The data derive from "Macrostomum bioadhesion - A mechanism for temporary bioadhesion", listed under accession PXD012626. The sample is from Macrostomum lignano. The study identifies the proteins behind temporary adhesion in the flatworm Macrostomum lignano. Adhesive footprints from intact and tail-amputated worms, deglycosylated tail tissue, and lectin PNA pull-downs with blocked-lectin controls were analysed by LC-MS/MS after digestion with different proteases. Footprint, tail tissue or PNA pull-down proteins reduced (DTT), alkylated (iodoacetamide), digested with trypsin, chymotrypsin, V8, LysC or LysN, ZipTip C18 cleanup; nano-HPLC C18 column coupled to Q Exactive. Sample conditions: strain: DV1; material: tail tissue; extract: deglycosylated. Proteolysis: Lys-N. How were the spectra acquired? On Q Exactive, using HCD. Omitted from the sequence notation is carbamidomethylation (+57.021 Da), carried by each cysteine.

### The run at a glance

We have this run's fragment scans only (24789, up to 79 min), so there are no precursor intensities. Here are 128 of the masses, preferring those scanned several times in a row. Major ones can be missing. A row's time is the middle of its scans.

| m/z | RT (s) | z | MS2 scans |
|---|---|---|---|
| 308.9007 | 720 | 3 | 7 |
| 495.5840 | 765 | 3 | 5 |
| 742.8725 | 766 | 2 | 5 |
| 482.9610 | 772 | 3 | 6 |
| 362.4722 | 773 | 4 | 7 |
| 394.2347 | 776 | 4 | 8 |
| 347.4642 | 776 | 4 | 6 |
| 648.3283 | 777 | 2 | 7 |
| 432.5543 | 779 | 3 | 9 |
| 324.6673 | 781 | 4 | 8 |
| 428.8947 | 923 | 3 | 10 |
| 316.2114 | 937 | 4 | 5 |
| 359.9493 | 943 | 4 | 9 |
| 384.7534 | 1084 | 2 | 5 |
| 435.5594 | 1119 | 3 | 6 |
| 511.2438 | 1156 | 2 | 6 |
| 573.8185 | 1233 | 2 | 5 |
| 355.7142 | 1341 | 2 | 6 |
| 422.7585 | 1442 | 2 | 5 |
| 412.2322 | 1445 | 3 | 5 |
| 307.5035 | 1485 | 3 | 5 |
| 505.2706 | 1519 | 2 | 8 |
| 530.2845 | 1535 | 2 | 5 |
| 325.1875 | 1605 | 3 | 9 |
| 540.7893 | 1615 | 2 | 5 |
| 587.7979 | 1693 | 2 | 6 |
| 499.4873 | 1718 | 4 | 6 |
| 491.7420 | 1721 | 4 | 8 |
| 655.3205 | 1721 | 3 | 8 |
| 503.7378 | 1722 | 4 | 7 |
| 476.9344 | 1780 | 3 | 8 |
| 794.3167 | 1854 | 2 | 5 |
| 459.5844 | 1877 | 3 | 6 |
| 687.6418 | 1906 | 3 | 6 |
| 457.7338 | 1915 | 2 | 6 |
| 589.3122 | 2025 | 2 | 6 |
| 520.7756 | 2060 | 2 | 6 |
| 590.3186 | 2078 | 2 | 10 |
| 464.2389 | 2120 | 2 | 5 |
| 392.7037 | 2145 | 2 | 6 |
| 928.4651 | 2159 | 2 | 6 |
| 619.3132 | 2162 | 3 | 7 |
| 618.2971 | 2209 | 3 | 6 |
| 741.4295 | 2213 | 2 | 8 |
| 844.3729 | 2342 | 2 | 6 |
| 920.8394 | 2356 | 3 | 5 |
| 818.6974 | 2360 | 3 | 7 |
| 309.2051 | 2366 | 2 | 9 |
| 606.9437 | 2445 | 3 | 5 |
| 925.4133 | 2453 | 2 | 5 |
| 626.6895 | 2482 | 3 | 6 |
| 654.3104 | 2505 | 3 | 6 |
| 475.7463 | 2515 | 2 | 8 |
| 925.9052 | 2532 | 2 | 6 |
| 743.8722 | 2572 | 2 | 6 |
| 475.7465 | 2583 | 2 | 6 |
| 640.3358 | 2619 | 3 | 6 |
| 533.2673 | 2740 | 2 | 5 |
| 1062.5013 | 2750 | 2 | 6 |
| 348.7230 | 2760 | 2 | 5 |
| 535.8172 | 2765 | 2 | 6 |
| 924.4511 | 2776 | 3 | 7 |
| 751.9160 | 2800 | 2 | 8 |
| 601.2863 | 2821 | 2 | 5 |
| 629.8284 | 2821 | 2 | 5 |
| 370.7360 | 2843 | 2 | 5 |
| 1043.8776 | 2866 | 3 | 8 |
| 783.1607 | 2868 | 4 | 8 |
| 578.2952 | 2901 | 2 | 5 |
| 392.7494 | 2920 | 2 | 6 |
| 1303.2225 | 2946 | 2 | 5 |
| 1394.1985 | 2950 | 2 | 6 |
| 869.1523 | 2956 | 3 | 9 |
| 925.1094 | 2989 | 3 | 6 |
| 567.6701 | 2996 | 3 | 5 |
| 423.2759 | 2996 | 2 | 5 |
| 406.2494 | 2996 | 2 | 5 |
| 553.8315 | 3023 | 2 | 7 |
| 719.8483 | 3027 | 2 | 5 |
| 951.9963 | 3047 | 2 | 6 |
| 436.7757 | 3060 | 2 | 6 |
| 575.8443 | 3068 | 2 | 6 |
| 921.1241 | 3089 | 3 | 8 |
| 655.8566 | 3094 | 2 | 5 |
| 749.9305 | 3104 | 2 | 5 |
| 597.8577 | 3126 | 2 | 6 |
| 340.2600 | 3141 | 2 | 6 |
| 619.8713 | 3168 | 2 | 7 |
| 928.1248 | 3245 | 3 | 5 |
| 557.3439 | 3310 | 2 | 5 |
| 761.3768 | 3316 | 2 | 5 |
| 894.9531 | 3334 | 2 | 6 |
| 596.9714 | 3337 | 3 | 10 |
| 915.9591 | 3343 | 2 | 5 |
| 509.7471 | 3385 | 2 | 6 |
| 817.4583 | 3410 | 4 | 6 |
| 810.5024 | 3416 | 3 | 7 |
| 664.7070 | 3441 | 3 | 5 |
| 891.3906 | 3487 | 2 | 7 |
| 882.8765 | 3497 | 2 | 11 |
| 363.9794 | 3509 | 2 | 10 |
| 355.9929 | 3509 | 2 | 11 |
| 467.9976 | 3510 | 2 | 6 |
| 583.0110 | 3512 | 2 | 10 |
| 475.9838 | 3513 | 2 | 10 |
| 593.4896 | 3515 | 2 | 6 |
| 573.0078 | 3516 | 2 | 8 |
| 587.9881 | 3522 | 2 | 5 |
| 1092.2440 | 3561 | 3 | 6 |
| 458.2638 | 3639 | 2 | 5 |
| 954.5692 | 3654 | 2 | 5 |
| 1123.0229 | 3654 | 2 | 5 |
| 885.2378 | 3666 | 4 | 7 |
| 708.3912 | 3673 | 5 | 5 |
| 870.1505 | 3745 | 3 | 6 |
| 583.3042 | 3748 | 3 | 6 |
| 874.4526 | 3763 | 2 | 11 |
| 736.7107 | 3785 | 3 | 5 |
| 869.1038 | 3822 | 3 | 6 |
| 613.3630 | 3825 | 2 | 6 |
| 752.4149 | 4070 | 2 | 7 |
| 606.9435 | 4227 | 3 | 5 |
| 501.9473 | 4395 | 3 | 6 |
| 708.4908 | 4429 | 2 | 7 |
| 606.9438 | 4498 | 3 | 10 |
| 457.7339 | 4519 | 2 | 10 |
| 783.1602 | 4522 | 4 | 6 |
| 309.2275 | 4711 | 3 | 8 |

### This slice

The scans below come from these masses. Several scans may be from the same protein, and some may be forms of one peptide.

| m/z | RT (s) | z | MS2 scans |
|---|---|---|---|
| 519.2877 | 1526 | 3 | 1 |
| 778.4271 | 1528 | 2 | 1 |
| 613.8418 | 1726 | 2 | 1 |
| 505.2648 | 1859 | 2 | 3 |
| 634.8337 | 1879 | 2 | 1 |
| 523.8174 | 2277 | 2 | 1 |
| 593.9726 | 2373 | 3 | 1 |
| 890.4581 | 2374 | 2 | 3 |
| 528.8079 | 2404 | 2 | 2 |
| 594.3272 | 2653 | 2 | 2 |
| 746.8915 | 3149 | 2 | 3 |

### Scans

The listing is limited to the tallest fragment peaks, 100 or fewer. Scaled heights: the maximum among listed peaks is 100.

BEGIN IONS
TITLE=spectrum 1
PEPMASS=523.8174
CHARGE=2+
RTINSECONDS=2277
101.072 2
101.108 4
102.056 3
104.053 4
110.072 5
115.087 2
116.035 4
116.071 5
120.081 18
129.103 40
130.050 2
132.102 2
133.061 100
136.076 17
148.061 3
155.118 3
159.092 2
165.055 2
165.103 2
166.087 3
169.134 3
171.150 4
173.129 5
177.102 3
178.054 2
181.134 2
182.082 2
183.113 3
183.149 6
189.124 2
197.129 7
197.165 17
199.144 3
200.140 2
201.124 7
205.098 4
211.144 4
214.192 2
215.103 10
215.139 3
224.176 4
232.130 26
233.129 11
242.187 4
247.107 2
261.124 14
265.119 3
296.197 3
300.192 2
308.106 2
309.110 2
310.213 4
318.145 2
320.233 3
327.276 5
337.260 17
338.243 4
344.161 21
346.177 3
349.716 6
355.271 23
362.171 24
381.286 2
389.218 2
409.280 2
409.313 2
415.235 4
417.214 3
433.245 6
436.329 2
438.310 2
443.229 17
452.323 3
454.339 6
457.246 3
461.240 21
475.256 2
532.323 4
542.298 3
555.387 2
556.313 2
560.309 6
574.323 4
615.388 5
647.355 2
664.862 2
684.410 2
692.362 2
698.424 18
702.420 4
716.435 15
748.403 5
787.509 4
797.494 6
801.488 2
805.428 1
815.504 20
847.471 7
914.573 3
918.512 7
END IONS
Ion assignments:
mz,ion
133.061,y1 +N
232.130,y2 +V
692.362,y6
242.187,b2 +KL
355.271,b3 +L
452.323,b4 +P
615.388,b5 +Y
716.435,b6 +T
815.504,b7 +V
914.573,b8 +V
116.035,y1-NH3
215.103,y2-NH3
224.176,b2-H2O
337.260,b3-H2O
338.243,b3-NH3
698.424,b6-H2O
349.716,b6-H2O++
797.494,b7-H2O
101.108,a1
214.192,a2
327.276,a3
787.509,a7
171.150,internal VV-CO
173.129,internal TV-CO
183.113,internal TV-H2O
183.149,internal LP-CO
199.144,internal VV
201.124,internal TV
211.144,internal LP
233.129,internal PY-CO
247.107,internal YT-H2O
261.124,internal PY
265.119,internal YT
300.192,internal TVV
344.161,internal PYT-H2O
362.171,internal PYT
461.240,internal PYTV
475.256,internal LPYT
560.309,internal PYTVV
136.076,Y immonium
Best match: KLLPYTVVN
Est. probability: 0.99

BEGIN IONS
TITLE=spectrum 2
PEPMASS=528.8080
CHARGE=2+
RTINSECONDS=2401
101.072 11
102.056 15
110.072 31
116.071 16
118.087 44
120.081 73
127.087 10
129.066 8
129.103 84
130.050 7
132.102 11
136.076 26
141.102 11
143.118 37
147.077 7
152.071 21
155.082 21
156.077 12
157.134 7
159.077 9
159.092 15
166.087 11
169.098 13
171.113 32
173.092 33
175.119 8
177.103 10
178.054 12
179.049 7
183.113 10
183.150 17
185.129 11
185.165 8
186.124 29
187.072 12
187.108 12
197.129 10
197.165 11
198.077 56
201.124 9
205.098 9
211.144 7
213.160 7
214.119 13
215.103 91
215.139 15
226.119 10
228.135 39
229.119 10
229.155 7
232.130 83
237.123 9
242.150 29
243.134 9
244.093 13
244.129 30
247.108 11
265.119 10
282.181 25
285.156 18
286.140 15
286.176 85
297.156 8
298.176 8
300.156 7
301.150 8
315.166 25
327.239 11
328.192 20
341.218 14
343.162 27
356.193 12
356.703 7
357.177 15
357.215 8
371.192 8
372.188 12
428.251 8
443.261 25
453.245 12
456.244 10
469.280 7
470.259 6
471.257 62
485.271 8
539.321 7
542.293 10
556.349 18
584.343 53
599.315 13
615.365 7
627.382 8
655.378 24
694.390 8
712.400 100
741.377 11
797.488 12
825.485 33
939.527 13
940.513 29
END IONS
Ion assignments:
mz,ion
118.087,y1 +V
232.130,y2 +N
244.129,b2 +KD
315.166,b3 +A
372.188,b4 +G
471.257,b5 +V
584.343,b6 +I
655.378,b7 +A
328.192,b7++
712.400,b8 +G
356.703,b8++
825.485,b9 +L
939.527,b10 +N
214.119,y2-H2O
215.103,y2-NH3
456.244,y5-NH3
226.119,b2-H2O
297.156,b3-H2O
453.245,b5-H2O
694.390,b8-H2O
443.261,a5
556.349,a6
627.382,a7
797.488,a9
228.135,internal AGV
242.150,internal IAG
244.093,internal DAG
285.156,internal GLN
341.218,internal AGVI
343.162,internal DAGV
356.193,internal AGLN
Best match: KDAGVIAGLNV
Est. probability: 0.99

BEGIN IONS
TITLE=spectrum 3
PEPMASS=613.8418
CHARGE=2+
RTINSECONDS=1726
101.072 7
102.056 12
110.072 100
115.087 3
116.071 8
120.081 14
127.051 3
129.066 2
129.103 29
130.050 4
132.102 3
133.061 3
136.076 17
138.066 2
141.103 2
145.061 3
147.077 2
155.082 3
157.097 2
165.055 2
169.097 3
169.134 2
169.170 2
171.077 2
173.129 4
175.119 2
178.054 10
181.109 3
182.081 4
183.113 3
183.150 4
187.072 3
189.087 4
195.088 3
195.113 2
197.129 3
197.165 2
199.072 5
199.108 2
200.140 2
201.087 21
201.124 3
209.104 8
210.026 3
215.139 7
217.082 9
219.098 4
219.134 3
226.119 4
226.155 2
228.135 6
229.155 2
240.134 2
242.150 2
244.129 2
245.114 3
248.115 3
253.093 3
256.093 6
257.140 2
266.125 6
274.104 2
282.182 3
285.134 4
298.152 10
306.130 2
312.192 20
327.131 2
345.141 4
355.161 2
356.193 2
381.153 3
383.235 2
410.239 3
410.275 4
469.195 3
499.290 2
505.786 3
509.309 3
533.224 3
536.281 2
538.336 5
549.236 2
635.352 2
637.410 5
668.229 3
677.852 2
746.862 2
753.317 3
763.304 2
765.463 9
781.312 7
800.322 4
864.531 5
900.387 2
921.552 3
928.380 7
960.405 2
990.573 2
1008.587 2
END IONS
Ion assignments:
mz,ion
219.098,y2 +EA
306.130,y3 +S
226.155,b2 +KP
410.275,b4 +AI
538.336,b5 +Q
637.410,b6 +V
765.463,b7 +Q
383.235,b7++
864.531,b8 +V
921.552,b9 +G
1008.587,b10 +S
201.087,y2-H2O
345.141,y4-H2O
990.573,b10-H2O
101.072,Q immonium
102.056,E immonium
Best match: KPAIQVQVGSEA
Est. probability: 0.90

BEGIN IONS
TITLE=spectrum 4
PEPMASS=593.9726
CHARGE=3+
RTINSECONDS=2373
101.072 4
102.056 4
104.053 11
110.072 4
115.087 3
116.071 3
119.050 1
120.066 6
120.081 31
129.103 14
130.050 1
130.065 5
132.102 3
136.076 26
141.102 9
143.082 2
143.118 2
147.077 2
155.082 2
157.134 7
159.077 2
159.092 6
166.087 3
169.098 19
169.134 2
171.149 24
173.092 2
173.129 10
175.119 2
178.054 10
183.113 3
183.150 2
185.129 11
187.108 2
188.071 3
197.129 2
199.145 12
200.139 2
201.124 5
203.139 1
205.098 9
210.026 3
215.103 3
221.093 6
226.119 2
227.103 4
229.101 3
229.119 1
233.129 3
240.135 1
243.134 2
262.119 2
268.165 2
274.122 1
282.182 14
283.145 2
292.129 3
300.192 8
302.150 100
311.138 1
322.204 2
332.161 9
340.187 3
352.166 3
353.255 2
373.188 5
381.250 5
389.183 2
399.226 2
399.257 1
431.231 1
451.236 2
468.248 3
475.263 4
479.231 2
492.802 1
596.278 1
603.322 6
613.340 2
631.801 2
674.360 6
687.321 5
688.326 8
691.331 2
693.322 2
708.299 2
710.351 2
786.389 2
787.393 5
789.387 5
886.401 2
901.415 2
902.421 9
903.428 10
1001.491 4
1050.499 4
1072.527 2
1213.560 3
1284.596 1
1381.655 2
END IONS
Ion assignments:
mz,ion
120.066,y1 +T
475.263,y4 +RQA
603.322,y5 +Q
674.360,y6 +A
789.387,y7 +D
903.428,y8 +N
1050.499,y9 +F
1213.560,y10 +Y
1284.596,y11 +A
1381.655,y12 +P
691.331,y12++
199.145,b2 +VV
300.192,b3 +T
399.257,b4 +V
102.056,y1-H2O
173.092,y2-H2O
886.401,y8-NH3
282.182,b3-H2O
381.250,b4-H2O
171.149,a2
268.165,internal VPA
332.161,internal PAY
431.231,internal VPAY
479.231,internal PAYF
708.299,internal PAYFND
101.072,Q immonium
120.081,F immonium
136.076,Y immonium
Best match: VVTVPAYFNDAQRQAT
Est. probability: 0.99

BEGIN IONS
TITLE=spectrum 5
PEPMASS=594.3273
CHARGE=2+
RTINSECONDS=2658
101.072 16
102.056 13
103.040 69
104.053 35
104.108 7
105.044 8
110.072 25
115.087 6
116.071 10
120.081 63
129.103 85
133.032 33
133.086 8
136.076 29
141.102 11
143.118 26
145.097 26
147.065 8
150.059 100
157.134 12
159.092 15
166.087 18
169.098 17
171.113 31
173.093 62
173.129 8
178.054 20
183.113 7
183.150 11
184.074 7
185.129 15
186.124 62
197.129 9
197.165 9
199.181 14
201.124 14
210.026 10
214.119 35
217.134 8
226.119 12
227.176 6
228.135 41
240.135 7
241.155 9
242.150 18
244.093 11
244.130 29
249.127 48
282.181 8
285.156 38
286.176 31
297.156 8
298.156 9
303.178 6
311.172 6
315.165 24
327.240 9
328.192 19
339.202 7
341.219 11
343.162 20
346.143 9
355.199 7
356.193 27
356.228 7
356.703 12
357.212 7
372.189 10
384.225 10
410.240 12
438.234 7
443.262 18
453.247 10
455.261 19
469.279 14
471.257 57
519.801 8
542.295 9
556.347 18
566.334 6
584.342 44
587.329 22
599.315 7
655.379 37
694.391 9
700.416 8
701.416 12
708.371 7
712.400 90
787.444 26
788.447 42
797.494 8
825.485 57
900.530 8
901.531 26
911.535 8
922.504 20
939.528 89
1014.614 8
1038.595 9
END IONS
Relative to scan 2, this peptide measures about 131.04 Da heavier. The peaks in common include scan 2's b5, b6, b7, b7++, b8, b8++, b9 and b10. Moved by the same mass: scan 2's y1 to 249.127 (y2 here).
Ion assignments:
mz,ion
150.059,y1 +M
249.127,y2 +V
244.130,b2 +KD
315.165,b3 +A
372.189,b4 +G
471.257,b5 +V
584.342,b6 +I
655.379,b7 +A
328.192,b7++
712.400,b8 +G
356.703,b8++
825.485,b9 +L
939.528,b10 +N
1038.595,b11 +V
519.801,b11++
346.143,y3-NH3
226.119,b2-H2O
297.156,b3-H2O
453.247,b5-H2O
566.334,b6-H2O
694.391,b8-H2O
922.504,b10-NH3
443.262,a5
556.347,a6
797.494,a9
911.535,a10
228.135,internal AGV
242.150,internal IAG
244.093,internal DAG
285.156,internal GLN
341.219,internal AGVI
343.162,internal DAGV
356.193,internal AGLN
384.225,internal GLNV
104.053,M immonium
Best match: KDAGVIAGLNVM
Est. probability: 0.99

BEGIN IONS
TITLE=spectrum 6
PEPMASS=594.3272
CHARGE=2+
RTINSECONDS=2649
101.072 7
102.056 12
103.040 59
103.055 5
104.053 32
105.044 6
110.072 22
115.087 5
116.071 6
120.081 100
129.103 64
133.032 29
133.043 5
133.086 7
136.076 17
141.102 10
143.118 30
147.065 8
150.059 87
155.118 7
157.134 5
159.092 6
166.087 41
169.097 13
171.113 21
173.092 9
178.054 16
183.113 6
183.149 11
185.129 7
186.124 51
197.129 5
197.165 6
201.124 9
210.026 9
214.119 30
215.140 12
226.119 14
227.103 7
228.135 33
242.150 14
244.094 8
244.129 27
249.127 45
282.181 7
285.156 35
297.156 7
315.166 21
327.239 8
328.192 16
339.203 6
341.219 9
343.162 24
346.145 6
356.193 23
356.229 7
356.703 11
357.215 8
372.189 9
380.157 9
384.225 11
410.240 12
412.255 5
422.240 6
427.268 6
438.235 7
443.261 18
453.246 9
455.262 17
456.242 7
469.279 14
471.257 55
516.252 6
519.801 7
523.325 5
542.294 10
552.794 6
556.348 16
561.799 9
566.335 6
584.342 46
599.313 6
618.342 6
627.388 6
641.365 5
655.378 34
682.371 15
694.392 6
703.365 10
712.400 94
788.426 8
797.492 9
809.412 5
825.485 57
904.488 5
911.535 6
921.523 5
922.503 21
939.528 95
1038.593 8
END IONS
Same precursor as scan 5 and at about the same time. Shared peaks include that scan's b8, b8++, b9, b10, b11, b11++, y1 and y2.
Ion assignments:
mz,ion
150.059,y1 +M
249.127,y2 +V
244.129,b2 +KD
315.166,b3 +A
372.189,b4 +G
471.257,b5 +V
584.342,b6 +I
655.378,b7 +A
328.192,b7++
712.400,b8 +G
356.703,b8++
825.485,b9 +L
939.528,b10 +N
1038.593,b11 +V
519.801,b11++
346.145,y3-NH3
516.252,y5-NH3
226.119,b2-H2O
227.103,b2-NH3
297.156,b3-H2O
453.246,b5-H2O
566.335,b6-H2O
694.392,b8-H2O
921.523,b10-H2O
922.503,b10-NH3
443.261,a5
556.348,a6
627.388,a7
797.492,a9
911.535,a10
143.118,internal GL-CO
157.134,internal IA-CO
171.113,internal GL
185.129,internal IA
186.124,internal NV-CO
214.119,internal NV
228.135,internal LN
242.150,internal IAG
244.094,internal DAG
285.156,internal GLN
341.219,internal AGVI
343.162,internal DAGV
356.193,internal AGLN
384.225,internal GLNV
104.053,M immonium
Best match: KDAGVIAGLNVM
Est. probability: 0.99

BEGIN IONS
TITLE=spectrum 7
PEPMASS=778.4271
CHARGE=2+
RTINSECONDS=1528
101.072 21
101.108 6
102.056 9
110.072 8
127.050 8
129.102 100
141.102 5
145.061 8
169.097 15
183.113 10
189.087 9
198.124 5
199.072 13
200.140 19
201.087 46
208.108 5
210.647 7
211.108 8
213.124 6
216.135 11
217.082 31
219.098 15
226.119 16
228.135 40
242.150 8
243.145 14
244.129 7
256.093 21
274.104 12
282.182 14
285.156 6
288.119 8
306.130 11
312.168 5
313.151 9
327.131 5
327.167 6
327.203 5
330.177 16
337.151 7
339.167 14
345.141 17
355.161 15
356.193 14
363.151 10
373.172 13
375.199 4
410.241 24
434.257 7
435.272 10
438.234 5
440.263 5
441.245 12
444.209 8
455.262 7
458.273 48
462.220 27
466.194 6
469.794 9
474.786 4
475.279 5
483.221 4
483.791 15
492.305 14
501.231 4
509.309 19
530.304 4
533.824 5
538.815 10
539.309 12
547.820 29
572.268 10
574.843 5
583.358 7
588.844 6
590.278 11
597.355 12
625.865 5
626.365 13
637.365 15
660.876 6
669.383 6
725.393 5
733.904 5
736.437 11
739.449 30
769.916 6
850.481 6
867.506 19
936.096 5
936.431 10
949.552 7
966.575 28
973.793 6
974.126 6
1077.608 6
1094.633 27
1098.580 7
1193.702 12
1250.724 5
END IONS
Compared with scan 3, the neutral mass is about 329.17 Da heavier. The peaks in common include scan 3's y2 and y3. Shifted by that mass, divided by the ion's charge: that scan's b4 to 739.449 (b7 here), b5 to 867.506 (b8 here), b6 to 966.575 (b9 here), b7 to 1094.633 (b10 here), b7++ to 547.820 (b10++ here).
Ion assignments:
mz,ion
219.098,y2 +EA
306.130,y3 +S
363.151,y4 +G
462.220,y5 +V
590.278,y6 +Q
1098.580,y11
243.145,b2 +KN
330.177,b3 +S
458.273,b4 +K
626.365,b6 +PA
739.449,b7 +I
867.506,b8 +Q
434.257,b8++
966.575,b9 +V
483.791,b9++
1094.633,b10 +Q
547.820,b10++
1193.702,b11 +V
597.355,b11++
1250.724,b12 +G
625.865,b12++
669.383,b13++ +S
733.904,b14++ +E
201.087,y2-H2O
288.119,y3-H2O
345.141,y4-H2O
444.209,y5-H2O
572.268,y6-H2O
226.119,b2-NH3
312.168,b3-H2O
313.151,b3-NH3
440.263,b4-H2O
441.245,b4-NH3
850.481,b8-NH3
949.552,b9-NH3
474.786,b9-H2O++
475.279,b9-NH3++
1077.608,b10-NH3
538.815,b10-H2O++
539.309,b10-NH3++
588.844,b11-NH3++
725.393,b14-NH3++
101.108,a1
769.916,precursor-NH3++
127.050,internal GS-H2O
141.102,internal PA-CO
145.061,internal GS
169.097,internal PA
189.087,internal SE-CO
198.124,internal SK-H2O
199.072,internal SE-H2O
200.140,internal QV-CO
216.135,internal SK
217.082,internal SE
228.135,internal QV
242.150,internal IQ
244.129,internal VGS
256.093,internal GSE-H2O
274.104,internal GSE
282.182,internal PAI
285.156,internal QVG
327.203,internal VQV
356.193,internal QVQ
373.172,internal VGSE
410.241,internal PAIQ
455.262,internal QVQV
509.309,internal PAIQV
637.365,internal PAIQVQ
101.072,Q immonium
102.056,E immonium
Best match: KNSKPAIQVQVGSEA
Est. probability: 0.99

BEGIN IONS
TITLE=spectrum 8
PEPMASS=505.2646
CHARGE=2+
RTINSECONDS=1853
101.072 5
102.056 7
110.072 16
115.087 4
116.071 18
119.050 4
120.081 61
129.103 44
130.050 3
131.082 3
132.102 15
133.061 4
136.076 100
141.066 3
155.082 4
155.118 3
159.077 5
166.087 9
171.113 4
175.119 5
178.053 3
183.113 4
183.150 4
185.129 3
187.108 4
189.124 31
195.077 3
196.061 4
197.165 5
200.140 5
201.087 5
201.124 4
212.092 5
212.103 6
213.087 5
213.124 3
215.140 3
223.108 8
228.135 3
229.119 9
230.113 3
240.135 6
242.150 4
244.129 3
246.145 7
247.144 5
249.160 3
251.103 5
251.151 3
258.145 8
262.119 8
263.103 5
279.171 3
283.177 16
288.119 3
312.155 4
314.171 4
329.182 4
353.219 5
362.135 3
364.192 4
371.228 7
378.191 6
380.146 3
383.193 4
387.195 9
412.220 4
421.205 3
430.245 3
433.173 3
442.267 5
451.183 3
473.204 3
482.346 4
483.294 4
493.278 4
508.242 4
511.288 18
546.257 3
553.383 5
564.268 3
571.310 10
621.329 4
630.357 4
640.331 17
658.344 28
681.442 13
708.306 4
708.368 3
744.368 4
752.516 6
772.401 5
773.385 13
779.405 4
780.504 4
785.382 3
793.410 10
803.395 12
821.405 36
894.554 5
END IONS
Ion assignments:
mz,ion
189.124,y2 +LG
258.145,b2 +KE
371.228,b3 +I
442.267,b4 +A
571.310,b5 +E
658.344,b6 +S
821.405,b7 +Y
171.113,y2-H2O
421.205,y4-H2O
240.135,b2-H2O
353.219,b3-H2O
213.124,b4-NH3++
640.331,b6-H2O
803.395,b7-H2O
793.410,a7
288.119,internal AES
314.171,internal EIA
362.135,internal ESY-H2O
380.146,internal ESY
451.183,internal AESY
102.056,E immonium
136.076,Y immonium
Best match: KEIAESYLG
Est. probability: 0.99

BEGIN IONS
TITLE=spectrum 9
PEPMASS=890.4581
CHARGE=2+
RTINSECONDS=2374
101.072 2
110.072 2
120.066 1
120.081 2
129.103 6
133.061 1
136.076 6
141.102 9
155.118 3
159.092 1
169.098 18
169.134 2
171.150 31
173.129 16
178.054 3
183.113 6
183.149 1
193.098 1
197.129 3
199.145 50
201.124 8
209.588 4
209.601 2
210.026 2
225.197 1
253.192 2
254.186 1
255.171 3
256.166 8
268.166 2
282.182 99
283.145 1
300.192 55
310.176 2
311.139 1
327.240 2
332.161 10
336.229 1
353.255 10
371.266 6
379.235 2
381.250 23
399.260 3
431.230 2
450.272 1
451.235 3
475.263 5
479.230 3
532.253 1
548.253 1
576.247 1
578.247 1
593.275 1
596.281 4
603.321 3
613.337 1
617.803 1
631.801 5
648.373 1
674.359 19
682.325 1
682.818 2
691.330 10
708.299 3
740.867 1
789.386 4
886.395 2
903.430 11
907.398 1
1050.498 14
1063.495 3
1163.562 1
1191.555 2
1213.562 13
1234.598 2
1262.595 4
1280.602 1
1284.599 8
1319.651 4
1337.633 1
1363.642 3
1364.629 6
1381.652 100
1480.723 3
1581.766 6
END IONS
Same neutral mass as scan 4, in a different charge state and at about the same time. Shared peaks include scan 4's y6, y7, y8, y9, y10, y11, y12 and y12++.
Ion assignments:
mz,ion
120.066,y1 +T
475.263,y4 +RQA
603.321,y5 +Q
674.359,y6 +A
789.386,y7 +D
903.430,y8 +N
1050.498,y9 +F
1213.562,y10 +Y
1284.599,y11 +A
1381.652,y12 +P
691.330,y12++
1480.723,y13 +V
740.867,y13++
1581.766,y14 +T
199.145,b2 +VV
300.192,b3 +T
399.260,b4 +V
886.395,y8-NH3
1363.642,y12-H2O
1364.629,y12-NH3
682.325,y12-H2O++
682.818,y12-NH3++
282.182,b3-H2O
381.250,b4-H2O
171.150,a2
371.266,a4
141.102,internal PA-CO
169.098,internal PA
169.134,internal VP-CO
173.129,internal VT-CO
183.113,internal VT-H2O
197.129,internal VP
201.124,internal VT
268.166,internal VPA
283.145,internal YF-CO
311.139,internal YF
332.161,internal PAY
431.230,internal VPAY
479.230,internal PAYF
593.275,internal PAYFN
708.299,internal PAYFND
101.072,Q immonium
120.081,F immonium
136.076,Y immonium
Best match: VVTVPAYFNDAQRQAT
Est. probability: 0.99

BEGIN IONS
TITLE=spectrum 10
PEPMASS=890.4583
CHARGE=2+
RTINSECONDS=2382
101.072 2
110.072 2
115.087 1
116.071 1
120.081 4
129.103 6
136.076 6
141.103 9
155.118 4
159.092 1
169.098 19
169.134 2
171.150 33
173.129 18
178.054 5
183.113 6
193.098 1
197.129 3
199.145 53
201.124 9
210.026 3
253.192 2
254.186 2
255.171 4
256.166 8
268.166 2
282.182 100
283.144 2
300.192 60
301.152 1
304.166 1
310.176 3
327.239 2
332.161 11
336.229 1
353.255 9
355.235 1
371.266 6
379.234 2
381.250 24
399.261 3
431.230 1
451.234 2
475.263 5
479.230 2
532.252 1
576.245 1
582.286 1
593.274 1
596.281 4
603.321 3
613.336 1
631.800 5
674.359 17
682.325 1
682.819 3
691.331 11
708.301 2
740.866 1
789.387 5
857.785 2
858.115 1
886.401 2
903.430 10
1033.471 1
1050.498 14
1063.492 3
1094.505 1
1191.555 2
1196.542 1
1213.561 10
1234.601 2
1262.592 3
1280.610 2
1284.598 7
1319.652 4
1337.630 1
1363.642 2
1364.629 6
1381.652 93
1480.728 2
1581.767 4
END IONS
Same precursor as scan 9 and at about the same time. Recurring here: that scan's y9, y10, y11, y12, y12++, y13, y13++ and y14.
Ion assignments:
mz,ion
475.263,y4
603.321,y5 +Q
674.359,y6 +A
789.387,y7 +D
903.430,y8 +N
1050.498,y9 +F
1213.561,y10 +Y
1284.598,y11 +A
1381.652,y12 +P
691.331,y12++
1480.728,y13 +V
740.866,y13++
1581.767,y14 +T
199.145,b2 +VV
300.192,b3 +T
399.261,b4 +V
301.152,y3-H2O
886.401,y8-NH3
1033.471,y9-NH3
1196.542,y10-NH3
1363.642,y12-H2O
1364.629,y12-NH3
682.325,y12-H2O++
682.819,y12-NH3++
282.182,b3-H2O
381.250,b4-H2O
171.150,a2
371.266,a4
141.103,internal PA-CO
169.098,internal PA
169.134,internal VP-CO
173.129,internal VT-CO
183.113,internal VT-H2O
197.129,internal VP
201.124,internal VT
268.166,internal VPA
332.161,internal PAY
431.230,internal VPAY
479.230,internal PAYF
593.274,internal PAYFN
708.301,internal PAYFND
101.072,Q immonium
120.081,F immonium
136.076,Y immonium
Best match: VVTVPAYFNDAQRQAT
Est. probability: 0.99

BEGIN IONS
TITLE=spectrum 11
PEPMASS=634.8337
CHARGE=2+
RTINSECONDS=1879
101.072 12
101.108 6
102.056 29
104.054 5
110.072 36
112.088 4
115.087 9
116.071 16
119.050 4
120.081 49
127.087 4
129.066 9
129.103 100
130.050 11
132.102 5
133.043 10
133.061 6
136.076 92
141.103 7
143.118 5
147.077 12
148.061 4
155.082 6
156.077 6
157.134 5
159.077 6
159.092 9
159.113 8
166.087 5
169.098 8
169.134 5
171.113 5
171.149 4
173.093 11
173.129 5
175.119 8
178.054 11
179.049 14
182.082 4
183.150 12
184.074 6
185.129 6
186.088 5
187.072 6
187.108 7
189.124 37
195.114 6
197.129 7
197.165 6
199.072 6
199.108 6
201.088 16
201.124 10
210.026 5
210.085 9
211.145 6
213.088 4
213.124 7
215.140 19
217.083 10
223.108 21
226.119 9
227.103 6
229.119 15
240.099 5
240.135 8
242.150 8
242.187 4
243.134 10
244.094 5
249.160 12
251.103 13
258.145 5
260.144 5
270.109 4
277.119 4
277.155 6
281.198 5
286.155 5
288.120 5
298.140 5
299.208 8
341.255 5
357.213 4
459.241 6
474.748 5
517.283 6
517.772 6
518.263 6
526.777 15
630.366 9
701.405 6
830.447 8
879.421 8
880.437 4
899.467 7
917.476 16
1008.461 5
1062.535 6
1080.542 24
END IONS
Against scan 8, this peptide measures about 259.14 Da heavier. Shared peaks include that scan's y2. Moved by the same mass: that scan's b2 to 517.283 (b4 here), b3 to 630.366 (b5 here), b4 to 701.405 (b6 here), b5 to 830.447 (b7 here), b6 to 917.476 (b8 here).
Ion assignments:
mz,ion
189.124,y2 +LG
260.144,b2 +KM
517.283,b4 +KE
630.366,b5 +I
701.405,b6 +A
830.447,b7 +E
917.476,b8 +S
459.241,b8++
1080.542,b9 +Y
171.113,y2-H2O
899.467,b8-H2O
1062.535,b9-H2O
101.108,a1
270.109,internal AES-H2O
288.120,internal AES
102.056,E immonium
104.054,M immonium
136.076,Y immonium
Best match: KMKEIAESYLG
Est. probability: 0.99

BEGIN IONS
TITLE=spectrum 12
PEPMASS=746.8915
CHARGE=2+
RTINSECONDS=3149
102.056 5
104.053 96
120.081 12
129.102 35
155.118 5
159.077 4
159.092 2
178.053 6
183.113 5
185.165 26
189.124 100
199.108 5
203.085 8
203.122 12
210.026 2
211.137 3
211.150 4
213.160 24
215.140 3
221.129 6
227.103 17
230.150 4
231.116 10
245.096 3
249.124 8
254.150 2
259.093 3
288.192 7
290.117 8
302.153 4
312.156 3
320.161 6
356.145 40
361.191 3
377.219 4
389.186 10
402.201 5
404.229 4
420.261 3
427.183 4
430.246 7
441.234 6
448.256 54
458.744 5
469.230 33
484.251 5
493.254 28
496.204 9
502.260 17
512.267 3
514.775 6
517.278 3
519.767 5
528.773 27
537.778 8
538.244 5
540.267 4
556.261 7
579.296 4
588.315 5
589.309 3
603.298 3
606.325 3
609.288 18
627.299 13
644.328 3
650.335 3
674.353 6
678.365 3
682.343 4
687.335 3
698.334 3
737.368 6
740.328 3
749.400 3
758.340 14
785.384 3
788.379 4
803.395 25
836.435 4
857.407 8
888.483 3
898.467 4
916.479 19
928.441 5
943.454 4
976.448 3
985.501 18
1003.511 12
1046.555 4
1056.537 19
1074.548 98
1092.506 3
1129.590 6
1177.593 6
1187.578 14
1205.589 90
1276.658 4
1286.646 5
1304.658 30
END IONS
Ion assignments:
mz,ion
189.124,y2 +LG
288.192,y3 +V
230.150,b2 +KT
377.219,b3 +F
448.256,b4 +A
674.353,b6 +PE
803.395,b7 +E
402.201,b7++
916.479,b8 +I
458.744,b8++
1003.511,b9 +S
502.260,b9++
1074.548,b10 +A
537.778,b10++
1205.589,b11 +M
603.298,b11++
1304.658,b12 +V
430.246,b4-H2O
785.384,b7-H2O
898.467,b8-H2O
985.501,b9-H2O
493.254,b9-H2O++
1056.537,b10-H2O
528.773,b10-H2O++
1187.578,b11-H2O
1286.646,b12-H2O
420.261,a4
888.483,a8
1046.555,a10
1177.593,a11
1276.658,a12
159.077,internal SA
185.165,internal VL-CO
199.108,internal PE-CO
203.085,internal AM
203.122,internal MV-CO
213.160,internal VL
221.129,internal TF-CO
227.103,internal PE
231.116,internal MV
249.124,internal TF
259.093,internal EE
290.117,internal SAM
302.153,internal AMV
320.161,internal TFA
356.145,internal PEE
389.186,internal SAMV
427.183,internal APEE
469.230,internal PEEI
556.261,internal PEEIS
627.299,internal PEEISA
102.056,E immonium
104.053,M immonium
120.081,F immonium
Best match: KTFAPEEISAMVLG
Est. probability: 0.99

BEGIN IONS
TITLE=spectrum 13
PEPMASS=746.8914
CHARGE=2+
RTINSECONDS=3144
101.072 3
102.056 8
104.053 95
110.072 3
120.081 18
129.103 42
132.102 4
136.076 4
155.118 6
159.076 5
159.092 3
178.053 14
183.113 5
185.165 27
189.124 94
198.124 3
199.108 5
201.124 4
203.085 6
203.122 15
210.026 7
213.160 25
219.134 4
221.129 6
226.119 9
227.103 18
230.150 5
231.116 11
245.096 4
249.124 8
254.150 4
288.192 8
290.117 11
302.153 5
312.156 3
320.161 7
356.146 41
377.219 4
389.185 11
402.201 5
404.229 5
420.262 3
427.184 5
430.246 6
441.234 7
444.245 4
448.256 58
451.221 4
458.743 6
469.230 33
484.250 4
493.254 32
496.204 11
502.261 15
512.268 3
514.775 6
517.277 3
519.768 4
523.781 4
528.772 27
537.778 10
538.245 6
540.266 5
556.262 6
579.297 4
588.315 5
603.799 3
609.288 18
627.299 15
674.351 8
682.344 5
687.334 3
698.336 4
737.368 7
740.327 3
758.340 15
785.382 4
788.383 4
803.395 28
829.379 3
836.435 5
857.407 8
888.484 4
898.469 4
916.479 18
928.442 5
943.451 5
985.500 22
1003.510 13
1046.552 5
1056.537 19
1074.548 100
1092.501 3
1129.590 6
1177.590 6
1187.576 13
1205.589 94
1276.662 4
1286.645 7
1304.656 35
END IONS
The same precursor as scan 12 and at about the same time. Shared peaks include scan 12's b9, b9++, b10, b10++, b11, b12, y2 and y3.
Ion assignments:
mz,ion
189.124,y2 +LG
288.192,y3 +V
230.150,b2 +KT
377.219,b3 +F
448.256,b4 +A
674.351,b6 +PE
803.395,b7 +E
402.201,b7++
916.479,b8 +I
458.743,b8++
1003.510,b9 +S
502.261,b9++
1074.548,b10 +A
537.778,b10++
1205.589,b11 +M
1304.656,b12 +V
430.246,b4-H2O
785.382,b7-H2O
898.469,b8-H2O
985.500,b9-H2O
493.254,b9-H2O++
1056.537,b10-H2O
528.772,b10-H2O++
1187.576,b11-H2O
1286.645,b12-H2O
420.262,a4
888.484,a8
1046.552,a10
1177.590,a11
1276.662,a12
159.076,internal SA
183.113,internal IS-H2O
185.165,internal VL-CO
199.108,internal PE-CO
201.124,internal IS
203.085,internal AM
203.122,internal MV-CO
213.160,internal VL
221.129,internal TF-CO
227.103,internal PE
231.116,internal MV
249.124,internal TF
290.117,internal SAM
302.153,internal AMV
320.161,internal TFA
356.146,internal PEE
389.185,internal SAMV
427.184,internal APEE
469.230,internal PEEI
556.262,internal PEEIS
627.299,internal PEEISA
102.056,E immonium
104.053,M immonium
120.081,F immonium
Best match: KTFAPEEISAMVLG
Est. probability: 0.99

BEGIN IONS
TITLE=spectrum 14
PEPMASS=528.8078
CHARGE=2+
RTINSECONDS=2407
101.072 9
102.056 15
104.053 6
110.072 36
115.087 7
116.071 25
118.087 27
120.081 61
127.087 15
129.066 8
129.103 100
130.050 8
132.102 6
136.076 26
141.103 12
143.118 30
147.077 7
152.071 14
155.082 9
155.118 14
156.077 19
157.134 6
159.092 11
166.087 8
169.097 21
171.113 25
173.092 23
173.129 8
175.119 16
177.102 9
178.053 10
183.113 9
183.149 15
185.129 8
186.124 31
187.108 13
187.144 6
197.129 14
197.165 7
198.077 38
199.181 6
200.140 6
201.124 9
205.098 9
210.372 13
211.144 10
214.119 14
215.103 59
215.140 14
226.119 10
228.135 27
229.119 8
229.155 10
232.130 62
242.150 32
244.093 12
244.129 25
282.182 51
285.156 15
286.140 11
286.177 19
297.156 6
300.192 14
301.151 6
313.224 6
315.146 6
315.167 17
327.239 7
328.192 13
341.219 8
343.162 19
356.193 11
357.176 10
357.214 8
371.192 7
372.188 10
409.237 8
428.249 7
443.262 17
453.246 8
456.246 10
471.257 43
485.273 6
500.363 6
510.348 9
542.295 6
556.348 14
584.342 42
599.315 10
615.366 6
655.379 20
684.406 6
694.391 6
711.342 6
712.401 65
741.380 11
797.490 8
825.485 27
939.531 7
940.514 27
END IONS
The same precursor as scan 2 and at about the same time. Shared peaks include that scan's b6, b7, b7++, b8, b9, b10, y1 and y2.
Ion assignments:
mz,ion
118.087,y1 +V
232.130,y2 +N
244.129,b2 +KD
315.167,b3 +A
372.188,b4 +G
471.257,b5 +V
584.342,b6 +I
655.379,b7 +A
328.192,b7++
712.401,b8 +G
825.485,b9 +L
939.531,b10 +N
214.119,y2-H2O
215.103,y2-NH3
456.246,y5-NH3
226.119,b2-H2O
297.156,b3-H2O
453.246,b5-H2O
694.391,b8-H2O
443.262,a5
556.348,a6
684.406,a8
797.490,a9
228.135,internal AGV
242.150,internal IAG
244.093,internal DAG
285.156,internal GLN
341.219,internal AGVI
343.162,internal DAGV
356.193,internal AGLN
Best match: KDAGVIAGLNV
Est. probability: 0.99

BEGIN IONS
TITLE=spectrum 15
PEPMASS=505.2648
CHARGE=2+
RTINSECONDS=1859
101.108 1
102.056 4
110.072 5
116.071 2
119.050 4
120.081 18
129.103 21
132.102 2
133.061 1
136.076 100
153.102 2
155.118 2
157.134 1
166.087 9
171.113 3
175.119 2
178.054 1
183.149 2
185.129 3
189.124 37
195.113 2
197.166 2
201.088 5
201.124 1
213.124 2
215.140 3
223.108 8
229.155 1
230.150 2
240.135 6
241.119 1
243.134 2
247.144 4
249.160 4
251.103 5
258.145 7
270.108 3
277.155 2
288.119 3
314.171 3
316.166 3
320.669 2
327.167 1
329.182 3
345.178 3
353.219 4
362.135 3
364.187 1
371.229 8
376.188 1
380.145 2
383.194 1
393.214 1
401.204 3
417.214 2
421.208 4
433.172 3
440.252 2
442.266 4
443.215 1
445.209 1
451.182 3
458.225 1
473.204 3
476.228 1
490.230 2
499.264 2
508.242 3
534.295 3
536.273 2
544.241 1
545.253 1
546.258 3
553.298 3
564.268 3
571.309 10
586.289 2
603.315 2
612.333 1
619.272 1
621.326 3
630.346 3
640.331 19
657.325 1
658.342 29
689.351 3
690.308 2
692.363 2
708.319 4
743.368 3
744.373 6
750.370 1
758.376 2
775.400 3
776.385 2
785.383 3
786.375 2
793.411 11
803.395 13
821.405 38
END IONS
The same precursor as scan 8 and at about the same time. Recurring here: that scan's b2, b3, b4, b5, b6, b7 and y2.
Ion assignments:
mz,ion
189.124,y2 +LG
258.145,b2 +KE
371.229,b3 +I
442.266,b4 +A
571.309,b5 +E
658.342,b6 +S
821.405,b7 +Y
171.113,y2-H2O
421.208,y4-H2O
240.135,b2-H2O
241.119,b2-NH3
353.219,b3-H2O
213.124,b4-NH3++
553.298,b5-H2O
277.155,b5-H2O++
640.331,b6-H2O
320.669,b6-H2O++
803.395,b7-H2O
101.108,a1
230.150,a2
630.346,a6
793.411,a7
157.134,internal IA-CO
185.129,internal IA
201.088,internal AE
215.140,internal EI-CO
223.108,internal SY-CO
243.134,internal EI
251.103,internal SY
270.108,internal AES-H2O
288.119,internal AES
314.171,internal EIA
362.135,internal ESY-H2O
364.187,internal SYL
380.145,internal ESY
401.204,internal IAES
443.215,internal EIAE
451.182,internal AESY
102.056,E immonium
136.076,Y immonium
Best match: KEIAESYLG
Est. probability: 0.99

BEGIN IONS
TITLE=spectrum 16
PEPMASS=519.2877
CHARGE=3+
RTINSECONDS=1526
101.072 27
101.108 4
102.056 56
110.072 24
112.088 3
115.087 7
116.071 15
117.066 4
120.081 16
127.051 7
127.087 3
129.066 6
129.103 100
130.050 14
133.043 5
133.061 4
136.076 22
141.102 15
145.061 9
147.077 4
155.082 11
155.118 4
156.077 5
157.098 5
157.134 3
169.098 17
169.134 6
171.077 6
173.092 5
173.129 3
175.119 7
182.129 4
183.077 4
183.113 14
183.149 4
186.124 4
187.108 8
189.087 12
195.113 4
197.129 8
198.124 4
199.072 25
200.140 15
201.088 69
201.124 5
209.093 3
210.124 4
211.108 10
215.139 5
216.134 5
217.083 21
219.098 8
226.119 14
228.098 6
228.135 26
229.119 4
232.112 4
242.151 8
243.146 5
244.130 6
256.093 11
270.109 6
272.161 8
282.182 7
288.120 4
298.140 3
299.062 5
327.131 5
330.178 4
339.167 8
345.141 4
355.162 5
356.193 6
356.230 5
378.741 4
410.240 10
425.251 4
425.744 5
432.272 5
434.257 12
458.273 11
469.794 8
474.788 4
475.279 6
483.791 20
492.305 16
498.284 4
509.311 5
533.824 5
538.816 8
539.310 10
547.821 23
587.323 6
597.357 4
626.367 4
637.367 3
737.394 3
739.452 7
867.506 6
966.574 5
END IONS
Same neutral mass as scan 7, at another charge and at about the same time. Shared peaks include that scan's b7, b8, b8++, b9, b9++, b10++, b11++ and y2.
Ion assignments:
mz,ion
219.098,y2 +EA
243.146,b2 +KN
330.178,b3 +S
458.273,b4 +K
626.367,b6 +PA
739.452,b7 +I
867.506,b8 +Q
434.257,b8++
966.574,b9 +V
483.791,b9++
547.821,b10++ +Q
597.357,b11++ +V
201.088,y2-H2O
288.120,y3-H2O
345.141,y4-H2O
226.119,b2-NH3
425.251,b8-H2O++
425.744,b8-NH3++
474.788,b9-H2O++
475.279,b9-NH3++
538.816,b10-H2O++
539.310,b10-NH3++
101.108,a1
244.130,internal VGS
282.182,internal PAI
356.193,internal QVQ
410.240,internal PAIQ
509.311,internal PAIQV
637.367,internal PAIQVQ
101.072,Q immonium
102.056,E immonium
Best match: KNSKPAIQVQVGSEA
Est. probability: 0.99

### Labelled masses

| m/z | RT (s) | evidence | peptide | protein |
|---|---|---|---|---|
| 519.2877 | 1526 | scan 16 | KNSKPAIQVQVGSEA | BiP (A0A1I8H5I1) |
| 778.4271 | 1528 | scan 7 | KNSKPAIQVQVGSEA | BiP (A0A1I8H5I1) |
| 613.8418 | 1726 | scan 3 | KPAIQVQVGSEA | BiP (A0A1I8H5I1) |
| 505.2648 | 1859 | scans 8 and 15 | KEIAESYLG | BiP (A0A1I8H5I1) |
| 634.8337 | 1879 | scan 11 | KMKEIAESYLG | BiP (A0A1I8H5I1) |
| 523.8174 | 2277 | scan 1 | KLLPYTVVN | BiP (A0A1I8H5I1) |
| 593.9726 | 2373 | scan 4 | VVTVPAYFNDAQRQAT | BiP (A0A1I8H5I1) |
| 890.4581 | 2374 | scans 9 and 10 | VVTVPAYFNDAQRQAT | BiP (A0A1I8H5I1) |
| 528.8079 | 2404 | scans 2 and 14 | KDAGVIAGLNV | BiP (A0A1I8H5I1) |
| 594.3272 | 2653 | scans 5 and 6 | KDAGVIAGLNVM | BiP (A0A1I8H5I1) |
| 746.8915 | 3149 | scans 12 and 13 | KTFAPEEISAMVLG | BiP (A0A1I8H5I1) |

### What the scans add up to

- Scans 1, 2, 3, 4, 5, 6, 7, 8, 9, 10, 11, 12, 13, 14, 15 and 16: 9 peptides of BiP (A0A1I8H5I1). These scans cover residues 133-181 and 188-215 of its 679 residues.